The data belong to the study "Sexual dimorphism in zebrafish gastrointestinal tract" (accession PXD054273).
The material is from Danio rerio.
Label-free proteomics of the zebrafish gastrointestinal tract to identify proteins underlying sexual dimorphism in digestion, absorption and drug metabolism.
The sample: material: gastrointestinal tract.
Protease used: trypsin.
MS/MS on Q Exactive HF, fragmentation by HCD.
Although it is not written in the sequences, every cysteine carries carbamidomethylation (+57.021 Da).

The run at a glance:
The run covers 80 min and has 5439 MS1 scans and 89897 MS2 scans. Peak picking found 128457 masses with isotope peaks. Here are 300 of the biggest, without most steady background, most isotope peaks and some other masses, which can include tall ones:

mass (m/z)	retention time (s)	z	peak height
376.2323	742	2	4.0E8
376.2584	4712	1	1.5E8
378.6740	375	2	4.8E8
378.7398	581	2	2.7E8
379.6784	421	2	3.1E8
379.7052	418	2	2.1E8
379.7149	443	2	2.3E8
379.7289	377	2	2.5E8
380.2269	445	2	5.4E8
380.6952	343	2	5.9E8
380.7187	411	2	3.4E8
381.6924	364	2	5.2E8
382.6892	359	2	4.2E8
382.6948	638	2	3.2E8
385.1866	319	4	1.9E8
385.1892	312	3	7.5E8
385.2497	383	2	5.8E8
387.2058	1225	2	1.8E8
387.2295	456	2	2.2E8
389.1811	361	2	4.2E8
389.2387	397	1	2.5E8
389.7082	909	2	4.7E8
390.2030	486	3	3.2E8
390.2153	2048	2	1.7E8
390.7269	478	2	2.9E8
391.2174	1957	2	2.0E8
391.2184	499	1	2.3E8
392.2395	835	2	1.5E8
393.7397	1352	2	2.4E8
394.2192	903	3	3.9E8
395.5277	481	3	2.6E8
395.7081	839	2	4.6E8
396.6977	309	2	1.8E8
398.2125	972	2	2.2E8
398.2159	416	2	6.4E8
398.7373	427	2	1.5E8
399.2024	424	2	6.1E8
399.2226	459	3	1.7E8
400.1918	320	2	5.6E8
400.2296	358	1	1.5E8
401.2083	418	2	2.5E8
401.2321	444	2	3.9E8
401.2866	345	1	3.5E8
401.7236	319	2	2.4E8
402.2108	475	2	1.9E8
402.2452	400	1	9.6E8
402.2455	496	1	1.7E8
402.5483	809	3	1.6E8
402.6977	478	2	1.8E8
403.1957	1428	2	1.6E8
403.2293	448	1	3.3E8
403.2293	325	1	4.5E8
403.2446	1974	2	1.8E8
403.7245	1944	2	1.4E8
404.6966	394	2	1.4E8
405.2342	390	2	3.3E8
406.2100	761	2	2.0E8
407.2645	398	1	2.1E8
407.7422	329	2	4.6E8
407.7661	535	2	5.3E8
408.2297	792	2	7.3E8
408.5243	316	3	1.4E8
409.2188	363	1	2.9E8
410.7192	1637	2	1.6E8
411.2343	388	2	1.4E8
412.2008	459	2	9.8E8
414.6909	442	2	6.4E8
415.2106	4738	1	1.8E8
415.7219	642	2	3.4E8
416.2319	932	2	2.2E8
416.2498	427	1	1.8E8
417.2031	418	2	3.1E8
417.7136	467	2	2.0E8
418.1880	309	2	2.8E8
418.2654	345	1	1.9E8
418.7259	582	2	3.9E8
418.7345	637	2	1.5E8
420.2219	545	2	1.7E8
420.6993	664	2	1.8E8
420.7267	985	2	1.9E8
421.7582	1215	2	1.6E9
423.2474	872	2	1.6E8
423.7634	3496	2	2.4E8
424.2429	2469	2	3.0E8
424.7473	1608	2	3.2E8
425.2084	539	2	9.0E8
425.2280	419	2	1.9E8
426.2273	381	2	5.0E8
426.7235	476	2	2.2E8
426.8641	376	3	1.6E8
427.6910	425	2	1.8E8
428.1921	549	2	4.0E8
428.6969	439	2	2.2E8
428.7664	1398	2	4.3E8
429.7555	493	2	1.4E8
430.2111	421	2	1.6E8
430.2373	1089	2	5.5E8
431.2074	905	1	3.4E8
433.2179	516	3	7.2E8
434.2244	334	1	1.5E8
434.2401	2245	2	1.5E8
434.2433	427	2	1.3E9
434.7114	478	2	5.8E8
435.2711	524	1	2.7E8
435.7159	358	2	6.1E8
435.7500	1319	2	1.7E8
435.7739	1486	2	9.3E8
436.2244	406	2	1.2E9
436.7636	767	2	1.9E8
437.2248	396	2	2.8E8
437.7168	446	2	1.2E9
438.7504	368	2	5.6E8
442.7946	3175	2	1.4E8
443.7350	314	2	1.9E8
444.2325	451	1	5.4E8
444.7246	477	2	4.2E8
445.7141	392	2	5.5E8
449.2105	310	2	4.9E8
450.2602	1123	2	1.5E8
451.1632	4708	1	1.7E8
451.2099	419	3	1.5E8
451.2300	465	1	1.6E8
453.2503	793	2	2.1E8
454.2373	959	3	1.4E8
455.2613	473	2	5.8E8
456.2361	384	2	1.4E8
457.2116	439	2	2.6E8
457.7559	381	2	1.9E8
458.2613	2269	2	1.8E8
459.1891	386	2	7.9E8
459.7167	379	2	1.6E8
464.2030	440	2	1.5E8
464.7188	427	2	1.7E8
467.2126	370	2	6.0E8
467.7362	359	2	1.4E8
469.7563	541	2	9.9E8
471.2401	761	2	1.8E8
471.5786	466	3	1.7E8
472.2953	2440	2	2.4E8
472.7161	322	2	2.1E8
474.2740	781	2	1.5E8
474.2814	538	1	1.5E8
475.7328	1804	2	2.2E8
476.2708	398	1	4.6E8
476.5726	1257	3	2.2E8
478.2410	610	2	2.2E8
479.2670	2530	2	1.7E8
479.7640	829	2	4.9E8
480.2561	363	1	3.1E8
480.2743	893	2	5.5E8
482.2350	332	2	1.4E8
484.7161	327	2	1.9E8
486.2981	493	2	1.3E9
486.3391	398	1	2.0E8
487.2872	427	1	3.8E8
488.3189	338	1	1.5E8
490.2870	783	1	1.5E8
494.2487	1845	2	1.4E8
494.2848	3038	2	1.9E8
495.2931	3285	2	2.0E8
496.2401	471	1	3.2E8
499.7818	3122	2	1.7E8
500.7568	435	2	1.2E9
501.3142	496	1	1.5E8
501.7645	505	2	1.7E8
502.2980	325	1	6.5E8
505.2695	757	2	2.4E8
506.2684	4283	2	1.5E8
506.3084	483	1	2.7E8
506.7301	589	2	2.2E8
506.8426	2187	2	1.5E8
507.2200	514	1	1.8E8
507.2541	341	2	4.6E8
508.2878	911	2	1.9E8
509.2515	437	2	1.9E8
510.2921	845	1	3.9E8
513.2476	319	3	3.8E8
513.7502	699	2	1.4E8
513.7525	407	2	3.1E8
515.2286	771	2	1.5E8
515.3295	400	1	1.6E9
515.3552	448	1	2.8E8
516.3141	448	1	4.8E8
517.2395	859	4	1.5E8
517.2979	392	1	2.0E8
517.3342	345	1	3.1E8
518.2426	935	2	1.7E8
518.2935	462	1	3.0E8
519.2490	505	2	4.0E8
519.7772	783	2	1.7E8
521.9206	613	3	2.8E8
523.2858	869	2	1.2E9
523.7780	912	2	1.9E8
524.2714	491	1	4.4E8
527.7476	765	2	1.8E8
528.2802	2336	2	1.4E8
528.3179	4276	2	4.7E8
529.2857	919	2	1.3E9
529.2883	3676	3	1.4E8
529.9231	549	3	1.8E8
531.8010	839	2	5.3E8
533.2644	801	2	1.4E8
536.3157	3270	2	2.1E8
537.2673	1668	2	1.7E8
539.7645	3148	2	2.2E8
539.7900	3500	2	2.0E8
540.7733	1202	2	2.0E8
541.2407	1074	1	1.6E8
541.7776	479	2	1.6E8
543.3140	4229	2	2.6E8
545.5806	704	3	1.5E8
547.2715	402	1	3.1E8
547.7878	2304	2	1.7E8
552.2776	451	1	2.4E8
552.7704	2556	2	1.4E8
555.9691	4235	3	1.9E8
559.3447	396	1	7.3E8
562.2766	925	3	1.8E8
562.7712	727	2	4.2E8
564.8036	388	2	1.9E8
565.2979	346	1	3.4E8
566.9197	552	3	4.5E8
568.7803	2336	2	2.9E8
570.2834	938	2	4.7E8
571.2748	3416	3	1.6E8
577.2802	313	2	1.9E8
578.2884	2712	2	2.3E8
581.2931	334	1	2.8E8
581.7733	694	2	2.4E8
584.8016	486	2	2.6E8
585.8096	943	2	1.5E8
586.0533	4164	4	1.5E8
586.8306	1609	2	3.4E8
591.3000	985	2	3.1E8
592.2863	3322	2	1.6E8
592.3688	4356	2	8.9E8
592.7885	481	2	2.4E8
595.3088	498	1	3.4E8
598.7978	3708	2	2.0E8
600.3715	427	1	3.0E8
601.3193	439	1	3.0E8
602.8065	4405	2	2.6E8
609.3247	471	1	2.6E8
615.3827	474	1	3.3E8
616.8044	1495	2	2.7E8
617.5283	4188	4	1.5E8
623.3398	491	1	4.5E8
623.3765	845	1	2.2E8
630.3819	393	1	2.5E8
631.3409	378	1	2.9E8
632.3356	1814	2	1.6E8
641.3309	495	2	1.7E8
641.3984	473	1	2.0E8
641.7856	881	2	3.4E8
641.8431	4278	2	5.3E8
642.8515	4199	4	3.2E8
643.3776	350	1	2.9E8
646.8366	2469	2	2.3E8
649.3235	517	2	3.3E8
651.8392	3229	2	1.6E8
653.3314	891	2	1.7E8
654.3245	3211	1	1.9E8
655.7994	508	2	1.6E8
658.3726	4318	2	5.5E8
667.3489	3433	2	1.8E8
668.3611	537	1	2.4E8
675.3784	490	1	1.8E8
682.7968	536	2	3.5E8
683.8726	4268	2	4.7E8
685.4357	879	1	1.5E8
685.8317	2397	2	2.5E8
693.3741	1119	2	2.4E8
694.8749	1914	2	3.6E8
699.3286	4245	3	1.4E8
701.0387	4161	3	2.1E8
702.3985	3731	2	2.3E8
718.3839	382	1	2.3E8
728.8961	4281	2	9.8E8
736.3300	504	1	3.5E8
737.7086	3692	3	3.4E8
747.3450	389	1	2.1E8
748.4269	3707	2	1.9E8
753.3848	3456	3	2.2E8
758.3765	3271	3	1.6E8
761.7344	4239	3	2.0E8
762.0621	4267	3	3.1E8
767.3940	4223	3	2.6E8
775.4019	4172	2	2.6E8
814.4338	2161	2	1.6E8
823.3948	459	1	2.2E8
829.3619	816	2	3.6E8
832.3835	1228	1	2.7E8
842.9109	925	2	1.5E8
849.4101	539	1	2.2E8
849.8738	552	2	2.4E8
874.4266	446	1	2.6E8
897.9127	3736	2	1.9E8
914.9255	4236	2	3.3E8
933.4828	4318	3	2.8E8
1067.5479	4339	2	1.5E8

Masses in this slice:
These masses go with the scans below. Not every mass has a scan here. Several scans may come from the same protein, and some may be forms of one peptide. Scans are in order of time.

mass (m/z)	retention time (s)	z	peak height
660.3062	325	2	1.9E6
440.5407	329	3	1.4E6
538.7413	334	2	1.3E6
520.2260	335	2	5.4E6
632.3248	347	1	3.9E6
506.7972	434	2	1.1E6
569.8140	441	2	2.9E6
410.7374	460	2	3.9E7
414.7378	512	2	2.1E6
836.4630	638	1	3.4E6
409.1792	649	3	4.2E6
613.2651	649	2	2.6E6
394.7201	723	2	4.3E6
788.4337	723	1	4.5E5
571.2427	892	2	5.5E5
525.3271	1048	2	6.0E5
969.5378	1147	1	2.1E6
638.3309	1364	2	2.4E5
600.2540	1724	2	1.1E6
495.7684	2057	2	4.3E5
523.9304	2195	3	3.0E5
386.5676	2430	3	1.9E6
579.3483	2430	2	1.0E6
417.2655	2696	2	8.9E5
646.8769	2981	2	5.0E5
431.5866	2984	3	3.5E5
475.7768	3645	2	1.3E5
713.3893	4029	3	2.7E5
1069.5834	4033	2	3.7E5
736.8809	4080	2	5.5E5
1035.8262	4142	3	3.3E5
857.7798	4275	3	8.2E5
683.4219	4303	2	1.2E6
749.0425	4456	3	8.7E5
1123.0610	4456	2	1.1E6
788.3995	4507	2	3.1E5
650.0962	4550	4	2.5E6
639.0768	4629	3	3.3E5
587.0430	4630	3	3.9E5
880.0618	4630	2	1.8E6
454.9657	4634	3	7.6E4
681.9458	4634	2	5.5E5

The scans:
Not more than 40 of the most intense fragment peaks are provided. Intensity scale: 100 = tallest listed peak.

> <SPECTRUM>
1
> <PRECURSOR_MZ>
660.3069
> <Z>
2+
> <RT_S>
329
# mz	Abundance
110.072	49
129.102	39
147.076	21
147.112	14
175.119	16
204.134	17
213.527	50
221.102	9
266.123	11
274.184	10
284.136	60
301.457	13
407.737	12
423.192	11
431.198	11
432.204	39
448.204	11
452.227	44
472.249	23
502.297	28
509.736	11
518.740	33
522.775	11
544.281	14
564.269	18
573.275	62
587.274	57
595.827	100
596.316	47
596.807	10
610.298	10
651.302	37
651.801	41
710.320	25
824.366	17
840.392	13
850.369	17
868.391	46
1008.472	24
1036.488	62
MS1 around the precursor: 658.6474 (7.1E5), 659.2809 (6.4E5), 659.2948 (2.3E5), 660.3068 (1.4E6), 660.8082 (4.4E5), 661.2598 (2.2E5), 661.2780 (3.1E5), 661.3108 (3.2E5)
Proposed sequence: SREEAHGTPAHQ (confidence 55%)
From: Fermitin family homolog 2 (fermt2, F1Q8X5), if the peptide is right
Explained peaks:
1036.488,b10
284.136,y2
587.274,b11^2
110.072,H immonium
868.391,b8
452.227,y4
651.801,precursor-NH3^2
651.302,precursor-H2O^2
518.740,b10^2
710.320,b6
147.076,y1
850.369,b8-H2O
840.392,a8
509.736,b10-H2O^2
266.123,y2-H2O
610.298,y6

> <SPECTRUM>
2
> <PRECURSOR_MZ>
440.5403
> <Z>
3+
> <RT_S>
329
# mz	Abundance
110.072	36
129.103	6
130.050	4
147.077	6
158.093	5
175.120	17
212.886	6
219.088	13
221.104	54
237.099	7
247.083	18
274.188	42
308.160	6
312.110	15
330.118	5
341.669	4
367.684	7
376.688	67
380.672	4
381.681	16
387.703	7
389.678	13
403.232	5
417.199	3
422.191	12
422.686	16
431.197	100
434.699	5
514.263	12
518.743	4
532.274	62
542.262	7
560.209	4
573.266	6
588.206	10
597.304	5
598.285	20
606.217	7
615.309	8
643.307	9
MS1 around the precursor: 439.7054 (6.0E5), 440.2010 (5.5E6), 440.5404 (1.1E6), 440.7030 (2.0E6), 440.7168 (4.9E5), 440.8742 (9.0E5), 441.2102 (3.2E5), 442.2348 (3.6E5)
Proposed sequence: SREEAHGTPAHQ (confidence 40%)
From: Fermitin family homolog 2 (fermt2, F1Q8X5), if the peptide is right
Explained peaks:
110.072,H immonium
573.266,b5
147.077,y1
434.699,b8^2
130.050,y1-NH3
518.743,b10^2

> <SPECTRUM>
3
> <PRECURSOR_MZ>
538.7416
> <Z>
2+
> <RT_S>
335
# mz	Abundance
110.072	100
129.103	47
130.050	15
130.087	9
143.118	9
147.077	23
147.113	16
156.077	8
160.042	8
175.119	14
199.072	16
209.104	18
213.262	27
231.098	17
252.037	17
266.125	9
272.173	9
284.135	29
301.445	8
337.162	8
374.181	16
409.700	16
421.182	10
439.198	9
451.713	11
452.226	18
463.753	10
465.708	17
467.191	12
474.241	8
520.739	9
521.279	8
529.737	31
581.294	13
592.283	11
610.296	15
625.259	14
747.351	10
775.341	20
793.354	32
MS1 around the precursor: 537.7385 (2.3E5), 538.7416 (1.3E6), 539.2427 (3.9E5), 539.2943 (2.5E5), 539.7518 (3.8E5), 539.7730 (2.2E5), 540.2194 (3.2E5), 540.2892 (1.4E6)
Proposed sequence: EEAHGTPAHQ (confidence 99%)
From: Fermitin family homolog 2 (fermt2, F1Q8X5)
Explained peaks:
110.072,H immonium
793.354,b8
529.737,precursor-H2O^2
284.135,y2
147.077,y1
775.341,b8-H2O
209.104,int. AH
452.226,y4
231.098,a2
465.708,b9^2
409.700,y8^2
374.181,y7^2
130.050,y1-NH3
610.296,y6
625.259,b6
467.191,b4
592.283,y6-H2O
747.351,y7
439.198,a4
266.125,y2-H2O
337.162,y3-H2O

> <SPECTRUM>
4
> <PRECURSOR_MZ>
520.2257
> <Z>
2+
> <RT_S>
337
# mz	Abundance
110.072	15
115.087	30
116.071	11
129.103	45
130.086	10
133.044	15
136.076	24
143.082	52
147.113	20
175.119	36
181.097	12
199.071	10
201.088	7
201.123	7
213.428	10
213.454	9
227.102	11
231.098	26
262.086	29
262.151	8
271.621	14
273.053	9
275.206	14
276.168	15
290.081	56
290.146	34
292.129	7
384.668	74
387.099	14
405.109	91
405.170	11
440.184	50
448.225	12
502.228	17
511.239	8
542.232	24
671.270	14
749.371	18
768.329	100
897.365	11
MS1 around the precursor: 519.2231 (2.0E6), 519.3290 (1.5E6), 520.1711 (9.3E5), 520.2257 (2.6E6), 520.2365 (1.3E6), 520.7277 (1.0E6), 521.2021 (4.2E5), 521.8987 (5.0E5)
Proposed sequence: AAEPEHDDR (confidence 99%)
From: Cytochrome c1, heme protein, mitochondrial (cyc1, Q3B7R0)
Explained peaks:
768.329,y6
384.668,y6^2
143.082,b2
440.184,y7-H2O^2
175.119,y1
290.146,y2
115.087,a2
542.232,y4
110.072,H immonium
271.621,y4^2
671.270,y5
405.170,y3
227.102,int. EP
897.365,y7
201.088,int. AE

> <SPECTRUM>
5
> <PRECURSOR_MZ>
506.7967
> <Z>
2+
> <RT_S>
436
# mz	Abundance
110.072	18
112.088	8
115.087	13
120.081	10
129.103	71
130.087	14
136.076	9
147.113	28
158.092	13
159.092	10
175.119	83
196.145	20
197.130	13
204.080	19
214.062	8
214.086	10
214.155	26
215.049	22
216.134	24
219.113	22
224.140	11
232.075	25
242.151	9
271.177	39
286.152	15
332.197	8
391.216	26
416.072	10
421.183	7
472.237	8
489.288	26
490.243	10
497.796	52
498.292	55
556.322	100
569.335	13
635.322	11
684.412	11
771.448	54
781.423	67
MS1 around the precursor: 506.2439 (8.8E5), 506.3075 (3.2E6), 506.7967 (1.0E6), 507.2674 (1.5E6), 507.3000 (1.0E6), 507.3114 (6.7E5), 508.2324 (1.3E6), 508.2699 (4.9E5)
Proposed sequence: QLSKPVANR (confidence 95%)
From: Optic atrophy 3 protein homolog (opa3, Q1L9A2)
Explained peaks:
556.322,y5
175.119,y1
771.448,y7
497.796,precursor-H2O^2
214.155,a2
216.134,int. SK
158.092,y1-NH3
197.130,int. PV
224.140,b2-H2O
684.412,y6
242.151,b2
112.088,R-NH3 immonium

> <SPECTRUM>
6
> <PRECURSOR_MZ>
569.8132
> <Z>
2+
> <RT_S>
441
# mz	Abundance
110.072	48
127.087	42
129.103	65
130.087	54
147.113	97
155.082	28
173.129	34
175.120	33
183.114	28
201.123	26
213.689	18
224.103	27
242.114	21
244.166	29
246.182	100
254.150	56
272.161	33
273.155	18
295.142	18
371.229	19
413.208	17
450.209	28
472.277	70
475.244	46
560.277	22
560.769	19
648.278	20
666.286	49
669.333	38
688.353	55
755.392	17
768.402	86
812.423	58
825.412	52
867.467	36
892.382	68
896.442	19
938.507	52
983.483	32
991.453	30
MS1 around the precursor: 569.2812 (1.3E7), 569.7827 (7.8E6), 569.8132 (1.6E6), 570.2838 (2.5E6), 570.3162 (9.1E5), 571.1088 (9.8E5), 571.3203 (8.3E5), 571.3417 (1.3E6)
Proposed sequence: VTAVVEQHQK (confidence 99%)
From: N-acetylgalactosamine-6-sulfatase (galns, F8W261)
Explained peaks:
147.113,y1
768.402,y6
129.103,y1-H2O
254.150,b3-H2O
130.087,y1-NH3
938.507,y8
110.072,H immonium
669.333,y5
867.467,y7
173.129,a2
272.161,b3
244.166,a3
183.114,b2-H2O
201.123,b2
371.229,b4
Looks chimeric with: GPSAHSEPEVK, charge 2, m/z 569.28; its peaks: b2 155.082, b3 242.114, y2 246.182, b5 450.209, y4 472.277, b7 666.286, y6 688.353, y7 825.412, b9 892.382, y8 896.442, y9 983.483, b10 991.453

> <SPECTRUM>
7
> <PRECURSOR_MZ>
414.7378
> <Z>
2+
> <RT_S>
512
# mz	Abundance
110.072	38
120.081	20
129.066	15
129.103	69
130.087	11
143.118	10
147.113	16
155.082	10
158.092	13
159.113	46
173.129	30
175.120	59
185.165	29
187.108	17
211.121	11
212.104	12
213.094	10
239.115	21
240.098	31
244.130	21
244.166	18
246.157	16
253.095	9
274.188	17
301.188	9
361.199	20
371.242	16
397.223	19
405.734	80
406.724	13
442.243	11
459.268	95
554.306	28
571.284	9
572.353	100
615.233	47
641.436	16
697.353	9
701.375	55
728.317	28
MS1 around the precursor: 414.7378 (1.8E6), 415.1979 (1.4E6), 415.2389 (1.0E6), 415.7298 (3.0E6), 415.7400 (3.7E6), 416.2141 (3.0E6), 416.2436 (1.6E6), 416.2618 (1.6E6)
Proposed sequence: QQIGQVR (confidence 98%)
From: Perilipin (plin3, F1QGJ3)
Explained peaks:
572.353,y5
459.268,y4
405.734,precursor-H2O^2
175.120,y1
240.098,b2-NH3
239.115,b2-H2O
274.188,y2
158.092,y1-NH3
442.243,y4-NH3

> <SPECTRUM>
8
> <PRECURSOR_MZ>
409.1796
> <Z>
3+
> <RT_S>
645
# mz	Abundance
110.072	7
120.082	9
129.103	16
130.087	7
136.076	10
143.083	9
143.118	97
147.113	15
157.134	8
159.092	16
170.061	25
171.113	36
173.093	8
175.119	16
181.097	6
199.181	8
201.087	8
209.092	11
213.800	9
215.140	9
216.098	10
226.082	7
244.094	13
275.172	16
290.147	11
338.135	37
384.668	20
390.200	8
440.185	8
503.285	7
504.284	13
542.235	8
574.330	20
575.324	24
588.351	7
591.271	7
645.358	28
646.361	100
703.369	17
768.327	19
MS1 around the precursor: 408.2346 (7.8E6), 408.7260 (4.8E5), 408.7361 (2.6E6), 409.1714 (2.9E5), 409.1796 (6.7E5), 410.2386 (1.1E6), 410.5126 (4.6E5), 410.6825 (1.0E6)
Against scan 4, this peptide measures about 186.08 Da heavier. Shared peaks include scan 4's y1, y2, y4, y6 and y6^2.
Proposed sequence: WAAEPEHDDR (confidence 90%)
From: Cytochrome c1, heme protein, mitochondrial (cyc1, Q3B7R0)
Explained peaks:
384.668,y6^2
768.327,y6
159.092,W immonium
175.119,y1
290.147,y2
542.235,y4
110.072,H immonium
Looks chimeric with: AVAALDGAK, charge 2, m/z 408.23; its peaks: y1 147.113, b2 171.113, y3 275.172, y4 390.200, y5 503.285, y7 645.358

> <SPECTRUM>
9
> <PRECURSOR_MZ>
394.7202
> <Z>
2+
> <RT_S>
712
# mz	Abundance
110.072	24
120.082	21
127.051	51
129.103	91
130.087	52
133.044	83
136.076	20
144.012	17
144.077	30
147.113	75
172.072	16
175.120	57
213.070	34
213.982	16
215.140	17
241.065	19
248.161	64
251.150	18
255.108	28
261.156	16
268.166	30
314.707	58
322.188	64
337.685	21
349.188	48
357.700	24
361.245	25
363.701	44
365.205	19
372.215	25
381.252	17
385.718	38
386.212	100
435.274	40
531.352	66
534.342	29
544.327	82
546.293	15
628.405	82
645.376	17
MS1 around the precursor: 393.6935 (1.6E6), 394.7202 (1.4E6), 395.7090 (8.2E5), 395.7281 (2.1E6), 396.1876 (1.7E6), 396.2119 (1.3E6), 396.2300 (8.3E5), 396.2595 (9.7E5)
Proposed sequence: CPGLITK (confidence 99%)
From: 5-hydroxyisourate hydrolase (urah, Q06S87)
Explained peaks:
386.212,precursor-NH3^2
129.103,y1-H2O
133.044,a1
628.405,y6
147.113,y1
531.352,y5
248.161,y2
314.707,y6^2
130.087,y1-NH3
385.718,precursor-H2O^2
268.166,int. PGL
361.245,y3
381.252,int. PGLI
215.140,int. IT

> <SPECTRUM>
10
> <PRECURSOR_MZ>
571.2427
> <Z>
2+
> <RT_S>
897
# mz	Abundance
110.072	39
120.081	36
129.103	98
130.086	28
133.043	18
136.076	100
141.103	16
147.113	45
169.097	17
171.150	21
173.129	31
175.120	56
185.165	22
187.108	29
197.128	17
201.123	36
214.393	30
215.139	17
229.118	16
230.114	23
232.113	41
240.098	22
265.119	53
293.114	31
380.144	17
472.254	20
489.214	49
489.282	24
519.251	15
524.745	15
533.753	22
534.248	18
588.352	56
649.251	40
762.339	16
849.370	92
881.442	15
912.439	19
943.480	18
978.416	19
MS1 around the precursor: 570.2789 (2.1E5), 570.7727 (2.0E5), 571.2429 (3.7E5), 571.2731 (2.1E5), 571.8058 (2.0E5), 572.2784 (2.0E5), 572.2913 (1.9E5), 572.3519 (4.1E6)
Proposed sequence: YESLCPGCR (confidence 99%)
From: Gamma-interferon-inducible lysosomal thiol reductase (ifi30, Q5XJN2)
Explained peaks:
136.076,Y immonium
849.370,y7
175.120,y1
265.119,a2
649.251,y5
293.114,b2
978.416,y8
133.043,C(cam) immonium
380.144,b3
762.339,y6

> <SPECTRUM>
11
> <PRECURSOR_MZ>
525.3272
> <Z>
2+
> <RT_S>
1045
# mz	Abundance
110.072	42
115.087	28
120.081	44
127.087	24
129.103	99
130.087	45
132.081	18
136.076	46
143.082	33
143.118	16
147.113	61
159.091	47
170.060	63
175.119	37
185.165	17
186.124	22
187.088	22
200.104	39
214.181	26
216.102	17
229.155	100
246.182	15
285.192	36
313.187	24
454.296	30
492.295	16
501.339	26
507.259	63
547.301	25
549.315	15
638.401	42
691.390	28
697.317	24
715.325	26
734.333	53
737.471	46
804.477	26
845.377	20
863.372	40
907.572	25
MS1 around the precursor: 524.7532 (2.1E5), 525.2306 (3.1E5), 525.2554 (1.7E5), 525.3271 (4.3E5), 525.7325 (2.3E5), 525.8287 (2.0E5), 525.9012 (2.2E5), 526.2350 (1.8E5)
Proposed sequence: AAGLVHAALVK (confidence 99%)
From: Transmembrane protein 115 isoform X1 (tmem115, A0AC58G842)
Explained peaks:
229.155,y2-NH3
129.103,y1-H2O
147.113,y1
737.471,y7
130.087,y1-NH3
110.072,H immonium
638.401,y6
200.104,b3
285.192,a4
143.082,b2
454.296,y9^2
691.390,b8
115.087,a2
501.339,y5
804.477,b9
907.572,y9
313.187,b4
549.315,b6
246.182,y2

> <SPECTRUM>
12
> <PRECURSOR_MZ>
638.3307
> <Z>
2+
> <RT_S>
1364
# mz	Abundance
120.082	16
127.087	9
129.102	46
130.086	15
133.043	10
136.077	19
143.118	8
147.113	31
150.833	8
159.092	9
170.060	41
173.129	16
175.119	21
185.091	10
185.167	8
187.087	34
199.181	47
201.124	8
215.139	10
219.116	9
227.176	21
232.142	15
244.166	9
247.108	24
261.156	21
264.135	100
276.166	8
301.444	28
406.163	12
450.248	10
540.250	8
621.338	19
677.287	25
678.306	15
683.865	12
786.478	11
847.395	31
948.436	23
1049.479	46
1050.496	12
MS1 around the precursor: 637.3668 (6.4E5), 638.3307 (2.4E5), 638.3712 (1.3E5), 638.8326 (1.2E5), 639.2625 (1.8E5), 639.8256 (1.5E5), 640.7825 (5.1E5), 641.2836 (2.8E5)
Proposed sequence: ILTTGITNDDGR (confidence 99%)
From: 5-hydroxyisourate hydrolase (urah, Q06S87)
Explained peaks:
199.181,a2
1049.479,y10
847.395,y8
677.287,y6
948.436,y9
175.119,y1
227.176,b2
232.142,y2

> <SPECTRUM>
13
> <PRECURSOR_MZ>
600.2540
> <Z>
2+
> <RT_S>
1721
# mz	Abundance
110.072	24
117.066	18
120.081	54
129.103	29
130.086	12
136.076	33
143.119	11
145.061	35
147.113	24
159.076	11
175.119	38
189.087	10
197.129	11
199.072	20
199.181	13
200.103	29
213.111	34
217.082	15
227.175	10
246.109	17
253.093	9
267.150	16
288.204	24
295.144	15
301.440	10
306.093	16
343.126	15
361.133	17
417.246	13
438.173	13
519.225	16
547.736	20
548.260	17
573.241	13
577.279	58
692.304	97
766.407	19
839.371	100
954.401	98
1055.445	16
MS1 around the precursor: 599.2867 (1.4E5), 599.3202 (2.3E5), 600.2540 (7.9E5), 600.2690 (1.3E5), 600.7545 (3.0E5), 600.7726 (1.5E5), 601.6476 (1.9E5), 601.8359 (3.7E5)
Proposed sequence: SGTDFDCELR (confidence 99%)
From: Heterogeneous nuclear ribonucleoprotein K, like isoform X1 (hnrpkl, A0AC58JIA3)
Explained peaks:
839.371,y6
954.401,y7
692.304,y5
577.279,y4
120.081,F immonium
175.119,y1
145.061,b2
288.204,y2
547.736,y9-H2O^2
199.072,int. TD-H2O
117.066,a2
246.109,b3
361.133,b4
519.225,y8-H2O^2
1055.445,y8
217.082,int. TD
343.126,b4-H2O
417.246,y3
159.076,int. GT
189.087,int. TD-CO

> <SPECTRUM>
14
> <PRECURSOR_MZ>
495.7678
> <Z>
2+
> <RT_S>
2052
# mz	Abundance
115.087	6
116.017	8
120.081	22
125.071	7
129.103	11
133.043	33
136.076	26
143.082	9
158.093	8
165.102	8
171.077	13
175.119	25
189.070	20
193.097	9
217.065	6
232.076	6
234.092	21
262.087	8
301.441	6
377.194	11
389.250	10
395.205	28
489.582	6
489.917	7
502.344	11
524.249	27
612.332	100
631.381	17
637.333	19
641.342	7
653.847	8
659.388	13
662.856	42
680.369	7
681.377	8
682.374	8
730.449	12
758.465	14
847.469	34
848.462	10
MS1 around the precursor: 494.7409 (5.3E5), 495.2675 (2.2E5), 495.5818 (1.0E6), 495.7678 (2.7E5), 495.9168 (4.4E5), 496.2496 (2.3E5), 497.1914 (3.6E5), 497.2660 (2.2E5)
Proposed sequence: EMVEIITR (confidence 90%)
From: Mitochondrial-processing peptidase subunit alpha (pmpca, Q5U3T6)
Explained peaks:
175.119,y1
631.381,y5
730.449,y6
389.250,y3
158.093,y1-NH3

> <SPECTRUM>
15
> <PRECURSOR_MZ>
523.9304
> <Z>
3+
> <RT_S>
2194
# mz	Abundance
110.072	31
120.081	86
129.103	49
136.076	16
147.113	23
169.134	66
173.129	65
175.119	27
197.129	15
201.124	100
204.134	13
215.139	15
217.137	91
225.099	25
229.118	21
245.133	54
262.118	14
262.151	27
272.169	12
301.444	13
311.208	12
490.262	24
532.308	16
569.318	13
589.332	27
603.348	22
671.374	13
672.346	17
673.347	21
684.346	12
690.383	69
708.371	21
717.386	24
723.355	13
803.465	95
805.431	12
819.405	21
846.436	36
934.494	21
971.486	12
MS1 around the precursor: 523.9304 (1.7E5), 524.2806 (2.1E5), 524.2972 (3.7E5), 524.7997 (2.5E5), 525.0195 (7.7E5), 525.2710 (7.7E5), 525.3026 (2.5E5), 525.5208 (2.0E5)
Proposed sequence: SHGGFLSSLDHASVR (confidence 85%)
From: Cytochrome c1, heme protein, mitochondrial (cyc1, Q3B7R0)
Explained peaks:
120.081,F immonium
110.072,H immonium
175.119,y1
225.099,b2
673.347,y13^2
569.318,y5
684.346,y6
971.486,y9

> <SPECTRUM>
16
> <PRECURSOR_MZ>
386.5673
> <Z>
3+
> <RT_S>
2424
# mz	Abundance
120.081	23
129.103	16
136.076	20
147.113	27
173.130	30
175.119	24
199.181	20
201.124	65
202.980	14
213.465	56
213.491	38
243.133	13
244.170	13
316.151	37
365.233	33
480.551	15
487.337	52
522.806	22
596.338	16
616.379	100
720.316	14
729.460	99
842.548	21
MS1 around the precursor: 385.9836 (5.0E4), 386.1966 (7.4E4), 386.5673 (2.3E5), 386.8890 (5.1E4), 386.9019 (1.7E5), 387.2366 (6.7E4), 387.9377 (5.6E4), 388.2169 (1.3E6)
Proposed sequence: LSDIIEAIKR (confidence 99%)
From: Sorting nexin-5 (si:dkey-28n18.9, A0A8M9QGA7)
Explained peaks:
616.379,y5
729.460,y6
201.124,b2
487.337,y4
316.151,b3
365.233,y6^2
173.130,a2
175.119,y1
522.806,y9^2
842.548,y7
243.133,int. IE
244.170,y4^2

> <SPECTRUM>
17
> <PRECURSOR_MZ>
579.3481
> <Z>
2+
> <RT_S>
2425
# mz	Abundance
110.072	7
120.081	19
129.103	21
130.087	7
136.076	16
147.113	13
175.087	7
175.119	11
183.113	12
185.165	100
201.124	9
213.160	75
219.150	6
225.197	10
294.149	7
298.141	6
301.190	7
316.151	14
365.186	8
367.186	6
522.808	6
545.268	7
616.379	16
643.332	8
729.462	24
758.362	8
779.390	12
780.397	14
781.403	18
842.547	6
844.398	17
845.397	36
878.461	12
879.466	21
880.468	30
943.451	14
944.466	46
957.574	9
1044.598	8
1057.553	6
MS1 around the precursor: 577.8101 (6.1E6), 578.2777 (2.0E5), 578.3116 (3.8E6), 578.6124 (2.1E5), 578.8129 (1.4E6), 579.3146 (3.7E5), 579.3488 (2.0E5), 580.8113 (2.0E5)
Same neutral mass as scan 16, in a different charge state and at about the same time. The peaks in common include scan 16's b2, b3, y1, y5, y6, y7 and y9^2.
Proposed sequence: LSDIIEAIKR (confidence 99%)
From: Sorting nexin-5 (si:dkey-28n18.9, A0A8M9QGA7)
Explained peaks:
729.462,y6
616.379,y5
316.151,b3
183.113,b2-H2O
175.119,y1
957.574,y8
201.124,b2
1044.598,y9
522.808,y9^2
298.141,b3-H2O
842.547,y7

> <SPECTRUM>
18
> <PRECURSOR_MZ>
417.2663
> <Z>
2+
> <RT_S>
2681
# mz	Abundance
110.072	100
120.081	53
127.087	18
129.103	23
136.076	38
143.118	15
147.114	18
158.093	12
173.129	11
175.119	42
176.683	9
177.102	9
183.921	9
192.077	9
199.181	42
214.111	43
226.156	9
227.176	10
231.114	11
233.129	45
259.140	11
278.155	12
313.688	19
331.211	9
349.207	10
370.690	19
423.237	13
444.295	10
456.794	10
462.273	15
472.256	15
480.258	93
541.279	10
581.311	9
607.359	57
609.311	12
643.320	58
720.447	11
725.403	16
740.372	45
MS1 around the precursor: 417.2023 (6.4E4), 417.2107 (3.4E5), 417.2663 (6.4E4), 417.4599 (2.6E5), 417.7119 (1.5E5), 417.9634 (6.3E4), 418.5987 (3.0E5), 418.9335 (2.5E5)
Proposed sequence: LLYLGVR (confidence 98%)
From: Optic atrophy 3 protein homolog (opa3, Q1L9A2)
Explained peaks:
607.359,y5
199.181,a2
175.119,y1
136.076,Y immonium
158.093,y1-NH3
720.447,y6
444.295,y4
227.176,b2
331.211,y3

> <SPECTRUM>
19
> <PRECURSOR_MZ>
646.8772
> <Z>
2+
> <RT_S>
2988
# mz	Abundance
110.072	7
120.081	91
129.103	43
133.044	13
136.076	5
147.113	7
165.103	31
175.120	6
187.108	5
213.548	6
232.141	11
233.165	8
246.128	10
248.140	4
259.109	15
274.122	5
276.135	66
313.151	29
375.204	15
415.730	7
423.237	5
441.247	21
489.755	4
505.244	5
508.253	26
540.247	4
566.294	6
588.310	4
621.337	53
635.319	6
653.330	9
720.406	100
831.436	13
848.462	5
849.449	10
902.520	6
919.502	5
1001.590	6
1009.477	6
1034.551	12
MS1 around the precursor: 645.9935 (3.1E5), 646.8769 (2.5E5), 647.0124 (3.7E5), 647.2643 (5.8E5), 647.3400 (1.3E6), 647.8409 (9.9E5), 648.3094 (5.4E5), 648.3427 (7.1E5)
Proposed sequence: KYVLDDLTVVK (confidence 90%)
From: Exocyst complex component 3 (exoc3, Q7ZVS2)
Explained peaks:
129.103,y1-H2O
147.113,y1
1001.590,y9
902.520,y8
136.076,Y immonium

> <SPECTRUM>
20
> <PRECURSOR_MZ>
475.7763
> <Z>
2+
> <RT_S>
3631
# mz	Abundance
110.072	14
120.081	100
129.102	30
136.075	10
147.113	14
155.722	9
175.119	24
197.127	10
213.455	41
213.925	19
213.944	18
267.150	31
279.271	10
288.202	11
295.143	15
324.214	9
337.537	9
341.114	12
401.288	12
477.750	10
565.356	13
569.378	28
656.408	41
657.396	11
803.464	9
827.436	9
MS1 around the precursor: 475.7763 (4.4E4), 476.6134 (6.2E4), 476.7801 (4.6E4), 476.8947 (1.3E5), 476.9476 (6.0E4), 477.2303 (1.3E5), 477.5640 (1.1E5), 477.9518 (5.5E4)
Proposed sequence: FFSPALLR (confidence 99%)
From: GPI alpha-1,4-mannosyltransferase I, catalytic subunit (pigm, Q7T310)
Explained peaks:
120.081,F immonium
656.408,y6
267.150,a2
569.378,y5
175.119,y1
295.143,b2
401.288,y3
288.202,y2
803.464,y7

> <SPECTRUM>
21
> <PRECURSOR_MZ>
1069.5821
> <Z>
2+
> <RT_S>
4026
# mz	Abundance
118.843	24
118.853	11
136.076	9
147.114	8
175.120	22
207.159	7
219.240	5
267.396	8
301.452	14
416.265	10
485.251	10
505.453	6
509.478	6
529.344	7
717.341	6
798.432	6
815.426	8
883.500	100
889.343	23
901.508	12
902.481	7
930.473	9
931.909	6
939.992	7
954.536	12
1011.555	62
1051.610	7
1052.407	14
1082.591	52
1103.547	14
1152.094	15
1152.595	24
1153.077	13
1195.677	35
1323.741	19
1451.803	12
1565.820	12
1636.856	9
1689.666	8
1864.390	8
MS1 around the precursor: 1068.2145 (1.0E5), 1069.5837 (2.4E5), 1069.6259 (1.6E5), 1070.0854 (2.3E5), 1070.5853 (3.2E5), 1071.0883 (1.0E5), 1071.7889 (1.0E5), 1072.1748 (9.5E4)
Proposed sequence: VTLTSANQQLAGAPEQLLQR (confidence 99%)
From: Perilipin (plin3, F1QGJ3)
Explained peaks:
883.500,y7
1011.555,y9
1082.591,y10
1195.677,y11
175.120,y1
1323.741,y12
1451.803,y13
954.536,y8
1565.820,y14
416.265,y3
1636.856,y15
815.426,b8
529.344,y4

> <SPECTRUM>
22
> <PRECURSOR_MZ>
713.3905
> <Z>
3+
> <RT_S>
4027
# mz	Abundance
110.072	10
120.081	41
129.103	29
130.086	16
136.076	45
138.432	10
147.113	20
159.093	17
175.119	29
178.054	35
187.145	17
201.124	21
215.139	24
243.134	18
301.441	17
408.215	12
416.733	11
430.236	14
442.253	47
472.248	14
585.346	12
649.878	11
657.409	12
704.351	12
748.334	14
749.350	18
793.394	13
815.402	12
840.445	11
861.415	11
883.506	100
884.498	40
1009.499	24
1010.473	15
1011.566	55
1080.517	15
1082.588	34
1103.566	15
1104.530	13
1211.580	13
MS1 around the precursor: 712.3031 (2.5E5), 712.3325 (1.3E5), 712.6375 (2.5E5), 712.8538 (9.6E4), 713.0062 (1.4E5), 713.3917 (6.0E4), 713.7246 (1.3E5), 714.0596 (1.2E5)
The same neutral mass as scan 21, at another charge and at about the same time. The peaks in common include that scan's y1, y7, y9 and y10.
Proposed sequence: VTLTSANQQLAGAPEQLLQR (confidence 90%)
From: Perilipin (plin3, F1QGJ3)
Explained peaks:
883.506,y7
1011.566,y9
442.253,y7^2
1082.588,y10
175.119,y1
201.124,b2
657.409,y5

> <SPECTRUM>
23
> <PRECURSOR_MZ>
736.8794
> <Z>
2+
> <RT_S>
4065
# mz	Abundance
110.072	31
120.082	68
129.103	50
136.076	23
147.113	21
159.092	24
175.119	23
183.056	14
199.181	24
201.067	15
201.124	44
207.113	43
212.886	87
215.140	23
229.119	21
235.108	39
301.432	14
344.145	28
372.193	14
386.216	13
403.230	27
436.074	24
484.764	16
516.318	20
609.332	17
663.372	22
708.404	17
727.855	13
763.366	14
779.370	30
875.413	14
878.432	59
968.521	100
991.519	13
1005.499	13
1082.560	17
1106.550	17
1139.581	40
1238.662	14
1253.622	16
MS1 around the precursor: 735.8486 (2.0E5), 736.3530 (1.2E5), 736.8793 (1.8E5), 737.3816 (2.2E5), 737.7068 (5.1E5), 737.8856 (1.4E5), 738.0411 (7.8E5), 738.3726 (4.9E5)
Proposed sequence: SFVGNPYVSALYR (confidence 99%)
From: Phospholipid phosphatase 3 (plpp3, F1Q6K0)
Explained peaks:
968.521,y8
120.082,F immonium
207.113,a2
1139.581,y10
235.108,b2
136.076,Y immonium
175.119,y1
1082.560,y9
609.332,y5
708.404,y6
484.764,y8^2
1238.662,y11
Looks chimeric with: LGEHNIDVLEGNEQFINAAK, charge 3, m/z 737.70; its peaks: y1 147.113, y4 403.230, y5 516.318, b7 779.370, b8 878.432, b9 991.519

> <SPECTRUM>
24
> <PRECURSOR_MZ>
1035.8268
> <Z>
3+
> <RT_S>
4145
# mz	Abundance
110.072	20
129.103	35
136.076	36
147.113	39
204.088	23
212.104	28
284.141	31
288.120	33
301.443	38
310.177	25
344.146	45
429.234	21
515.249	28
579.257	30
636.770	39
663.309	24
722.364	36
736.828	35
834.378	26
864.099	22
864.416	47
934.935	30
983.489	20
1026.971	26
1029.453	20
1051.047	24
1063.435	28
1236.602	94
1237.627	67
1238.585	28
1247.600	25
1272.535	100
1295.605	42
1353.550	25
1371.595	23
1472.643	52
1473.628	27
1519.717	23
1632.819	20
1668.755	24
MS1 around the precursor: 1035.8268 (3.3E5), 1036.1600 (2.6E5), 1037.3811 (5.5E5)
Proposed sequence: TDALNPPHQYVPWITVN[Deamidated]GEHTDDLQDK with an M+1 precursor (confidence 80%)
From: Gamma-interferon-inducible lysosomal thiol reductase (ifi30, Q5XJN2), if the peptide is right
Explained peaks:
1272.535,y11
1236.602,b11
1472.643,y13
344.146,int. DDL
1295.605,y22^2
147.113,y1
636.770,y11^2
136.076,Y immonium
722.364,int. PPHQYV
129.103,y1-H2O
736.828,y13^2
288.120,b3
284.141,int. PW
934.935,y16^2
579.257,y10^2
1238.585,y21-NH3^2
515.249,b5
212.104,int. NP
834.378,y7
1519.717,b13
1371.595,y12
429.234,int. ITVN[Deamidated]
1632.819,b14
110.072,H immonium

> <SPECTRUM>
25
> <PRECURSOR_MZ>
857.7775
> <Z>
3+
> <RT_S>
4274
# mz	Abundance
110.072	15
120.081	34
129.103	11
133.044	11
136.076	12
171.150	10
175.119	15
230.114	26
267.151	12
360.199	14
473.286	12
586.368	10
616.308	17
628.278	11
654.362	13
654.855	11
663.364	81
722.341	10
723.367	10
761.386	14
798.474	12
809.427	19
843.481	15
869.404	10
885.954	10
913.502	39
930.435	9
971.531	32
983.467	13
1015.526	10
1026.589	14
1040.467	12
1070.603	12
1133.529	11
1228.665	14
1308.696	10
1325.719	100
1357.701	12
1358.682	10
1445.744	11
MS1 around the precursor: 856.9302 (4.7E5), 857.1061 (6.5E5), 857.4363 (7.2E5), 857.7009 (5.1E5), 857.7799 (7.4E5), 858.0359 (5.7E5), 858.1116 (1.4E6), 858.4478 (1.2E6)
Proposed sequence: TACSGVVSSVQGLPGTVQEQLLNAR (confidence 90%)
From: Perilipin (plin3, F1QGJ3)
Explained peaks:
1325.719,y12
663.364,y12^2
971.531,y8
175.119,y1
843.481,y7
1228.665,y11
360.199,y3
654.362,y12-H2O^2
473.286,y4
1070.603,y9
654.855,y12-NH3^2
1133.529,b12
133.044,C(cam) immonium
1308.696,y12-NH3
586.368,y5
930.435,b10-H2O

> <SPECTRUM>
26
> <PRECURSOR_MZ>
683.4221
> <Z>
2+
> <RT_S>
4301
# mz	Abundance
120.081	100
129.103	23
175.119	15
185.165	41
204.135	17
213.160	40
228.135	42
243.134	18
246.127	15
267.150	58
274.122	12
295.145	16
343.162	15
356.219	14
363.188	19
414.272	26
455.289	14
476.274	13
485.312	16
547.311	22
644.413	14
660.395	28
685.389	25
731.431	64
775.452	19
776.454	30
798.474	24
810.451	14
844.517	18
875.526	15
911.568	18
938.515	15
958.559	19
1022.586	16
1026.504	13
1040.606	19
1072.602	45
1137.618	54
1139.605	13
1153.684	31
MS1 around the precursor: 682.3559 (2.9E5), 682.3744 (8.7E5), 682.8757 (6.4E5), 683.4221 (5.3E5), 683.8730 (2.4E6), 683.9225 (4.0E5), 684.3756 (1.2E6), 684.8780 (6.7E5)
Proposed sequence: no reliable match

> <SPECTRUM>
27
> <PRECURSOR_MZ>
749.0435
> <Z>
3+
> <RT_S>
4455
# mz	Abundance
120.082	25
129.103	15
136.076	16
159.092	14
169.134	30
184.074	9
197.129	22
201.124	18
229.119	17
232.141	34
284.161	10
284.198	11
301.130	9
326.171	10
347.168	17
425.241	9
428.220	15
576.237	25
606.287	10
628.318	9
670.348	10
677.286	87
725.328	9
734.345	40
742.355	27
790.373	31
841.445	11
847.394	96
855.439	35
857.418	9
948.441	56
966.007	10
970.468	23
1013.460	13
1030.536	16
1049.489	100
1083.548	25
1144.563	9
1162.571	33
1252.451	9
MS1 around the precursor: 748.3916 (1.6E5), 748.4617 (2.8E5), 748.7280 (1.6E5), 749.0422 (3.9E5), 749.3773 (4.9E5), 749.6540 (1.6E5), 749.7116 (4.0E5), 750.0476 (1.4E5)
Relative to scan 12, the neutral mass is about 969.46 Da heavier. The peaks in common include that scan's y2, y6, y8, y9 and y10.
Proposed sequence: LDPVSSAWNILTTGITNDDGR (confidence 99%)
From: 5-hydroxyisourate hydrolase (urah, Q06S87)
Explained peaks:
1049.489,y10
847.394,y8
677.286,y6
948.441,y9
232.141,y2
1162.571,y11
790.373,y7
169.134,int. PV-CO
576.237,y5
1083.548,b10
970.468,b9
197.129,int. PV
201.124,a2
229.119,b2
347.168,y3
159.092,W immonium
284.161,int. PVS
326.171,b3
670.348,b7
1144.563,y11-H2O
301.130,int. WN
425.241,b4

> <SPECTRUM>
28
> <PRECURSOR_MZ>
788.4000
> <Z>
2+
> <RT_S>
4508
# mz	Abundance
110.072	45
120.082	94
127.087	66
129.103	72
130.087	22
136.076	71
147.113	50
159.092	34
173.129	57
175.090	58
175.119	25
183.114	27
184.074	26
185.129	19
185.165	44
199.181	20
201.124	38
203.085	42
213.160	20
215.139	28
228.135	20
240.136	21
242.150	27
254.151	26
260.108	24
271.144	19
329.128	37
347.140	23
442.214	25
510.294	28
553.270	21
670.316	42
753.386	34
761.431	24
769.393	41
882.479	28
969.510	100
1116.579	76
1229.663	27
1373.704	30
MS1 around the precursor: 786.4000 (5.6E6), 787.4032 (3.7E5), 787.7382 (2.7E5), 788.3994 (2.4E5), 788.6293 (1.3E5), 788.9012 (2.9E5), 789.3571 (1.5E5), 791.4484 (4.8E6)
Proposed sequence: AMGSLFSLVCSLYK (confidence 99%)
From: Gamma-interferon-inducible lysosomal thiol reductase (ifi30, Q5XJN2)
Explained peaks:
969.510,y8
120.082,F immonium
1116.579,y9
129.103,y1-H2O
136.076,Y immonium
175.090,a2
173.129,int. SL-CO
147.113,y1
185.165,int. LV-CO
203.085,b2
769.393,y6
201.124,int. SL
329.128,b4-H2O
882.479,y7
510.294,y4
1229.663,y10
183.114,int. SL-H2O
442.214,b5-H2O
260.108,b3
347.140,b4
130.087,y1-NH3
213.160,int. LV

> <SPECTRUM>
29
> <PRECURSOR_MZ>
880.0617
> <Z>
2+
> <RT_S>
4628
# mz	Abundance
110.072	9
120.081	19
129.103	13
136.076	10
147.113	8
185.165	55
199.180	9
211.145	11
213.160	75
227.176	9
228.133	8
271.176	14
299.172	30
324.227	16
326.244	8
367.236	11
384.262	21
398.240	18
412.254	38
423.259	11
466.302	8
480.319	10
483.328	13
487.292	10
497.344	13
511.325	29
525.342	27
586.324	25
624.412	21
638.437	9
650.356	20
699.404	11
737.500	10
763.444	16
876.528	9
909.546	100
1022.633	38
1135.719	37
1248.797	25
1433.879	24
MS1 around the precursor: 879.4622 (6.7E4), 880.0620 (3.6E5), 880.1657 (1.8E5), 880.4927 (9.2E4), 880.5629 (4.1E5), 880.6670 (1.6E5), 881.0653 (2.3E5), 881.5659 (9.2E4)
Proposed sequence: VLLGGALLIPLIYYIK (confidence 99%)
From: Cytochrome c1, heme protein, mitochondrial (cyc1, Q3B7R0)
Explained peaks:
909.546,y7
213.160,b2
185.165,a2
1022.633,y8
1135.719,y9
299.172,int. LGGA
511.325,b6
586.324,y4
1248.797,y10
1433.879,y13
624.412,b7
650.356,int. PLIYY
763.444,int. PLIYYI
324.227,int. LIP
129.103,y1-H2O
483.328,a6
211.145,int. IP
423.259,y3
699.404,y5
487.292,int. PLIY
136.076,Y immonium
737.500,b8
227.176,int. LL
199.180,int. LL-CO
228.133,int. LGG
326.244,b3
147.113,y1

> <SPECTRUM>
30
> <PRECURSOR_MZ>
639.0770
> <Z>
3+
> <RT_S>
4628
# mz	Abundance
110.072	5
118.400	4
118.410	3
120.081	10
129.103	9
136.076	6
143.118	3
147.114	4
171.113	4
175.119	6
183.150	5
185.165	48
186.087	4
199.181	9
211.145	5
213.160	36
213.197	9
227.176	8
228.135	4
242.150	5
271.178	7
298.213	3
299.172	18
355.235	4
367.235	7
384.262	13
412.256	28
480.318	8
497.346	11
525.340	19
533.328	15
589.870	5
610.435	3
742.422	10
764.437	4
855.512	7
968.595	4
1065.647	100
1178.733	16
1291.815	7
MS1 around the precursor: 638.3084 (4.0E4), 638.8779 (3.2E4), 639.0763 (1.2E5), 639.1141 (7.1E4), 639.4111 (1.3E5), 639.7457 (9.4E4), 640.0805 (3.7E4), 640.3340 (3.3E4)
Compared with scan 29, this peptide measures about 156.10 Da heavier. The peaks in common include that scan's b2. Shifted by that mass: scan 29's y4 to 742.422 (y5 here), y5 to 855.512 (y6 here), y7 to 1065.647 (y8 here), y8 to 1178.733 (y9 here), y9 to 1291.815 (y10 here).
Proposed sequence: VLLGGALLIPLIYYIKR (confidence 99%)
From: Cytochrome c1, heme protein, mitochondrial (cyc1, Q3B7R0)
Explained peaks:
1065.647,y8
185.165,a2
213.160,b2
299.172,int. LGGA
1178.733,y9
533.328,y8^2
742.422,y5
199.181,int. LL-CO
227.176,int. LL
1291.815,y10
855.512,y6
136.076,Y immonium
175.119,y1
242.150,int. GAL
211.145,int. IP
183.150,int. IP-CO
589.870,y9^2
355.235,int. GALL
968.595,y7
171.113,int. LG
228.135,int. LGG
186.087,int. GGA
143.118,int. LG-CO
298.213,int. ALL

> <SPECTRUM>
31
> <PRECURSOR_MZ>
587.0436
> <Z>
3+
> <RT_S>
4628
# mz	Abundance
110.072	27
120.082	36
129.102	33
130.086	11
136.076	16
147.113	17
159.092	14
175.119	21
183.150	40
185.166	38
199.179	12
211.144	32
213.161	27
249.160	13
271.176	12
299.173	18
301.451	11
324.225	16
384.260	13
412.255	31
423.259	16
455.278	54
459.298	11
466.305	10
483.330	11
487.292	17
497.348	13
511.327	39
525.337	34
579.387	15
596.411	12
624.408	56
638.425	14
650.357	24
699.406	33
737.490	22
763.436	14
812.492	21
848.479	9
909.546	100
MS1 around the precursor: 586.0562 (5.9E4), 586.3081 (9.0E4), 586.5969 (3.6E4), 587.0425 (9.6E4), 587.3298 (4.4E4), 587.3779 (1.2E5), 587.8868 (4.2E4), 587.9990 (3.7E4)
The same neutral mass as scan 29, in a different charge state and at about the same time. The peaks in common include scan 29's b2, b6, b7, b8, y1, y3, y5 and y7.
Proposed sequence: VLLGGALLIPLIYYIK (confidence 99%)
From: Cytochrome c1, heme protein, mitochondrial (cyc1, Q3B7R0)
Explained peaks:
909.546,y7
624.408,b7
455.278,y7^2
183.150,int. IP-CO
511.327,b6
185.166,a2
129.102,y1-H2O
699.406,y5
211.144,int. IP
213.161,b2
650.357,int. PLIYY
737.490,b8
812.492,y6
299.173,int. LGGA
147.113,y1
487.292,int. PLIY
324.225,int. LIP
423.259,y3
136.076,Y immonium
763.436,int. PLIYYI
596.411,a7
130.086,y1-NH3
483.330,a6

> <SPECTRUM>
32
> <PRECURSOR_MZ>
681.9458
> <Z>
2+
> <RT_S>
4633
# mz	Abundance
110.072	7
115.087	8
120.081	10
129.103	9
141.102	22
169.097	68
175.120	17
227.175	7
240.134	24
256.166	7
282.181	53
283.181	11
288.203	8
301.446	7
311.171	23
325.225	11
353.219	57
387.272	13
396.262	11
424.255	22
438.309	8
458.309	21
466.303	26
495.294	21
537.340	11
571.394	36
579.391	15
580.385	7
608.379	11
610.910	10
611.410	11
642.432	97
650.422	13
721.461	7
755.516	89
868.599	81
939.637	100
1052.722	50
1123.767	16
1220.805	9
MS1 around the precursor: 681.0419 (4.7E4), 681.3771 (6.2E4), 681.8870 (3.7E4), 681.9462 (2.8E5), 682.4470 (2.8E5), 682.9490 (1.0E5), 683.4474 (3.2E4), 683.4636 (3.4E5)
Proposed sequence: AAPALALLAIAVLR (confidence 99%)
From: Transmembrane protein 115 isoform X1 (tmem115, A0AC58G842)
Explained peaks:
939.637,y9
642.432,y6
755.516,y7
868.599,y8
169.097,int. AP
353.219,int. APAL
282.181,int. PAL
1052.722,y10
571.394,y5
466.303,int. PALAL
240.134,b3
311.171,b4
141.102,int. AP-CO
424.255,b5
458.309,y4
495.294,b6
175.120,y1
1123.767,y11
579.391,int. PALALL
387.272,y3
611.410,y12^2 iso1
608.379,b7
396.262,a5
610.910,y12^2
1220.805,y12
115.087,a2
288.203,y2
256.166,int. ALA
227.175,int. LL
580.385,a7
721.461,b8

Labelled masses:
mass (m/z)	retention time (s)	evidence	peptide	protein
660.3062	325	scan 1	SREEAHGTPAHQ (uncertain)	fermt2, if the peptide is right
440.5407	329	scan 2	SREEAHGTPAHQ (only a guess)	fermt2, if the peptide is right
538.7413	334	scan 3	EEAHGTPAHQ	fermt2
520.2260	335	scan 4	AAEPEHDDR	cyc1
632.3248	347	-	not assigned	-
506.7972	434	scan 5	QLSKPVANR	opa3
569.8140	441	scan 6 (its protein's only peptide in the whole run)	VTAVVEQHQK	galns (rests on one peptide)
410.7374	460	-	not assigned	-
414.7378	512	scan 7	QQIGQVR	plin3
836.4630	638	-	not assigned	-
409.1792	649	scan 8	WAAEPEHDDR	cyc1
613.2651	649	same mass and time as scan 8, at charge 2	WAAEPEHDDR	cyc1
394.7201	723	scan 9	CPGLITK	urah
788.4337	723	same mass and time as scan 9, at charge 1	CPGLITK	urah
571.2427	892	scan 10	YESLCPGCR	ifi30
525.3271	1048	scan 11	AAGLVHAALVK	tmem115
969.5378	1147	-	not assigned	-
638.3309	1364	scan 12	ILTTGITNDDGR	urah
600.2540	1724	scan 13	SGTDFDCELR	hnrpkl
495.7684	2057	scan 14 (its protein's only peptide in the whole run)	EMVEIITR	pmpca (rests on one peptide)
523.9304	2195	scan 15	SHGGFLSSLDHASVR	cyc1
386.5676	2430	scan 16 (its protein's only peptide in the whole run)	LSDIIEAIKR	si:dkey-28n18.9 (rests on one peptide)
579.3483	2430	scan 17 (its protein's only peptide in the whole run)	LSDIIEAIKR	si:dkey-28n18.9 (rests on one peptide)
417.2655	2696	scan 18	LLYLGVR	opa3
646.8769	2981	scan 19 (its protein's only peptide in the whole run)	KYVLDDLTVVK	exoc3 (rests on one peptide)
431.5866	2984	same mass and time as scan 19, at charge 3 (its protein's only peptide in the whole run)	KYVLDDLTVVK	exoc3 (rests on one peptide)
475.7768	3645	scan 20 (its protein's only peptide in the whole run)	FFSPALLR	pigm (rests on one peptide)
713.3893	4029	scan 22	VTLTSANQQLAGAPEQLLQR	plin3
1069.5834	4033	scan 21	VTLTSANQQLAGAPEQLLQR	plin3
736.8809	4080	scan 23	SFVGNPYVSALYR	plpp3
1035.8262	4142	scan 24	TDALNPPHQYVPWITVN[Deamidated]GEHTDDLQDK with an M+1 precursor (uncertain)	ifi30, if the peptide is right
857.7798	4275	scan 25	TACSGVVSSVQGLPGTVQEQLLNAR	plin3
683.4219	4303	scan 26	not assigned	-
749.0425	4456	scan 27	LDPVSSAWNILTTGITNDDGR	urah
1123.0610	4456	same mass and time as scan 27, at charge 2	LDPVSSAWNILTTGITNDDGR	urah
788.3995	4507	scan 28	AMGSLFSLVCSLYK	ifi30
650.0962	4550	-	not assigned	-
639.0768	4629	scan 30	VLLGGALLIPLIYYIKR	cyc1
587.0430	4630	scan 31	VLLGGALLIPLIYYIK	cyc1
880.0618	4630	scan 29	VLLGGALLIPLIYYIK	cyc1
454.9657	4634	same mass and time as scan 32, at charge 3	AAPALALLAIAVLR	tmem115
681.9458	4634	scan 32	AAPALALLAIAVLR	tmem115

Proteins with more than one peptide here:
- Scans 4, 8, 15, 29, 30 and 31: 5 peptides of Cytochrome c1, heme protein, mitochondrial (cyc1, Q3B7R0). These scans cover residues 79-93, 258-267 and 274-290 of its 307 residues.
- Scans 5 and 18: 2 peptides of Optic atrophy 3 protein homolog (opa3, Q1L9A2). These scans cover residues 11-26 of its 157 residues.
- Scans 7, 21, 22 and 25: 3 peptides of Perilipin (plin3, F1QGJ3). These scans cover residues 260-279, 328-352 and 378-384 of its 416 residues.
- Scans 9, 12 and 27: 3 peptides of 5-hydroxyisourate hydrolase (urah, Q06S87). These scans cover residues 51-78 of its 138 residues.
- Scans 10 and 28: 2 peptides of Gamma-interferon-inducible lysosomal thiol reductase (ifi30, Q5XJN2). These scans cover residues 68-76 and 221-234 of its 255 residues. Scan 24 may belong here too.
- Scans 11 and 32: 2 peptides of Transmembrane protein 115 isoform X1 (tmem115, A0AC58G842). These scans cover residues 169-182 and 241-251 of its 361 residues.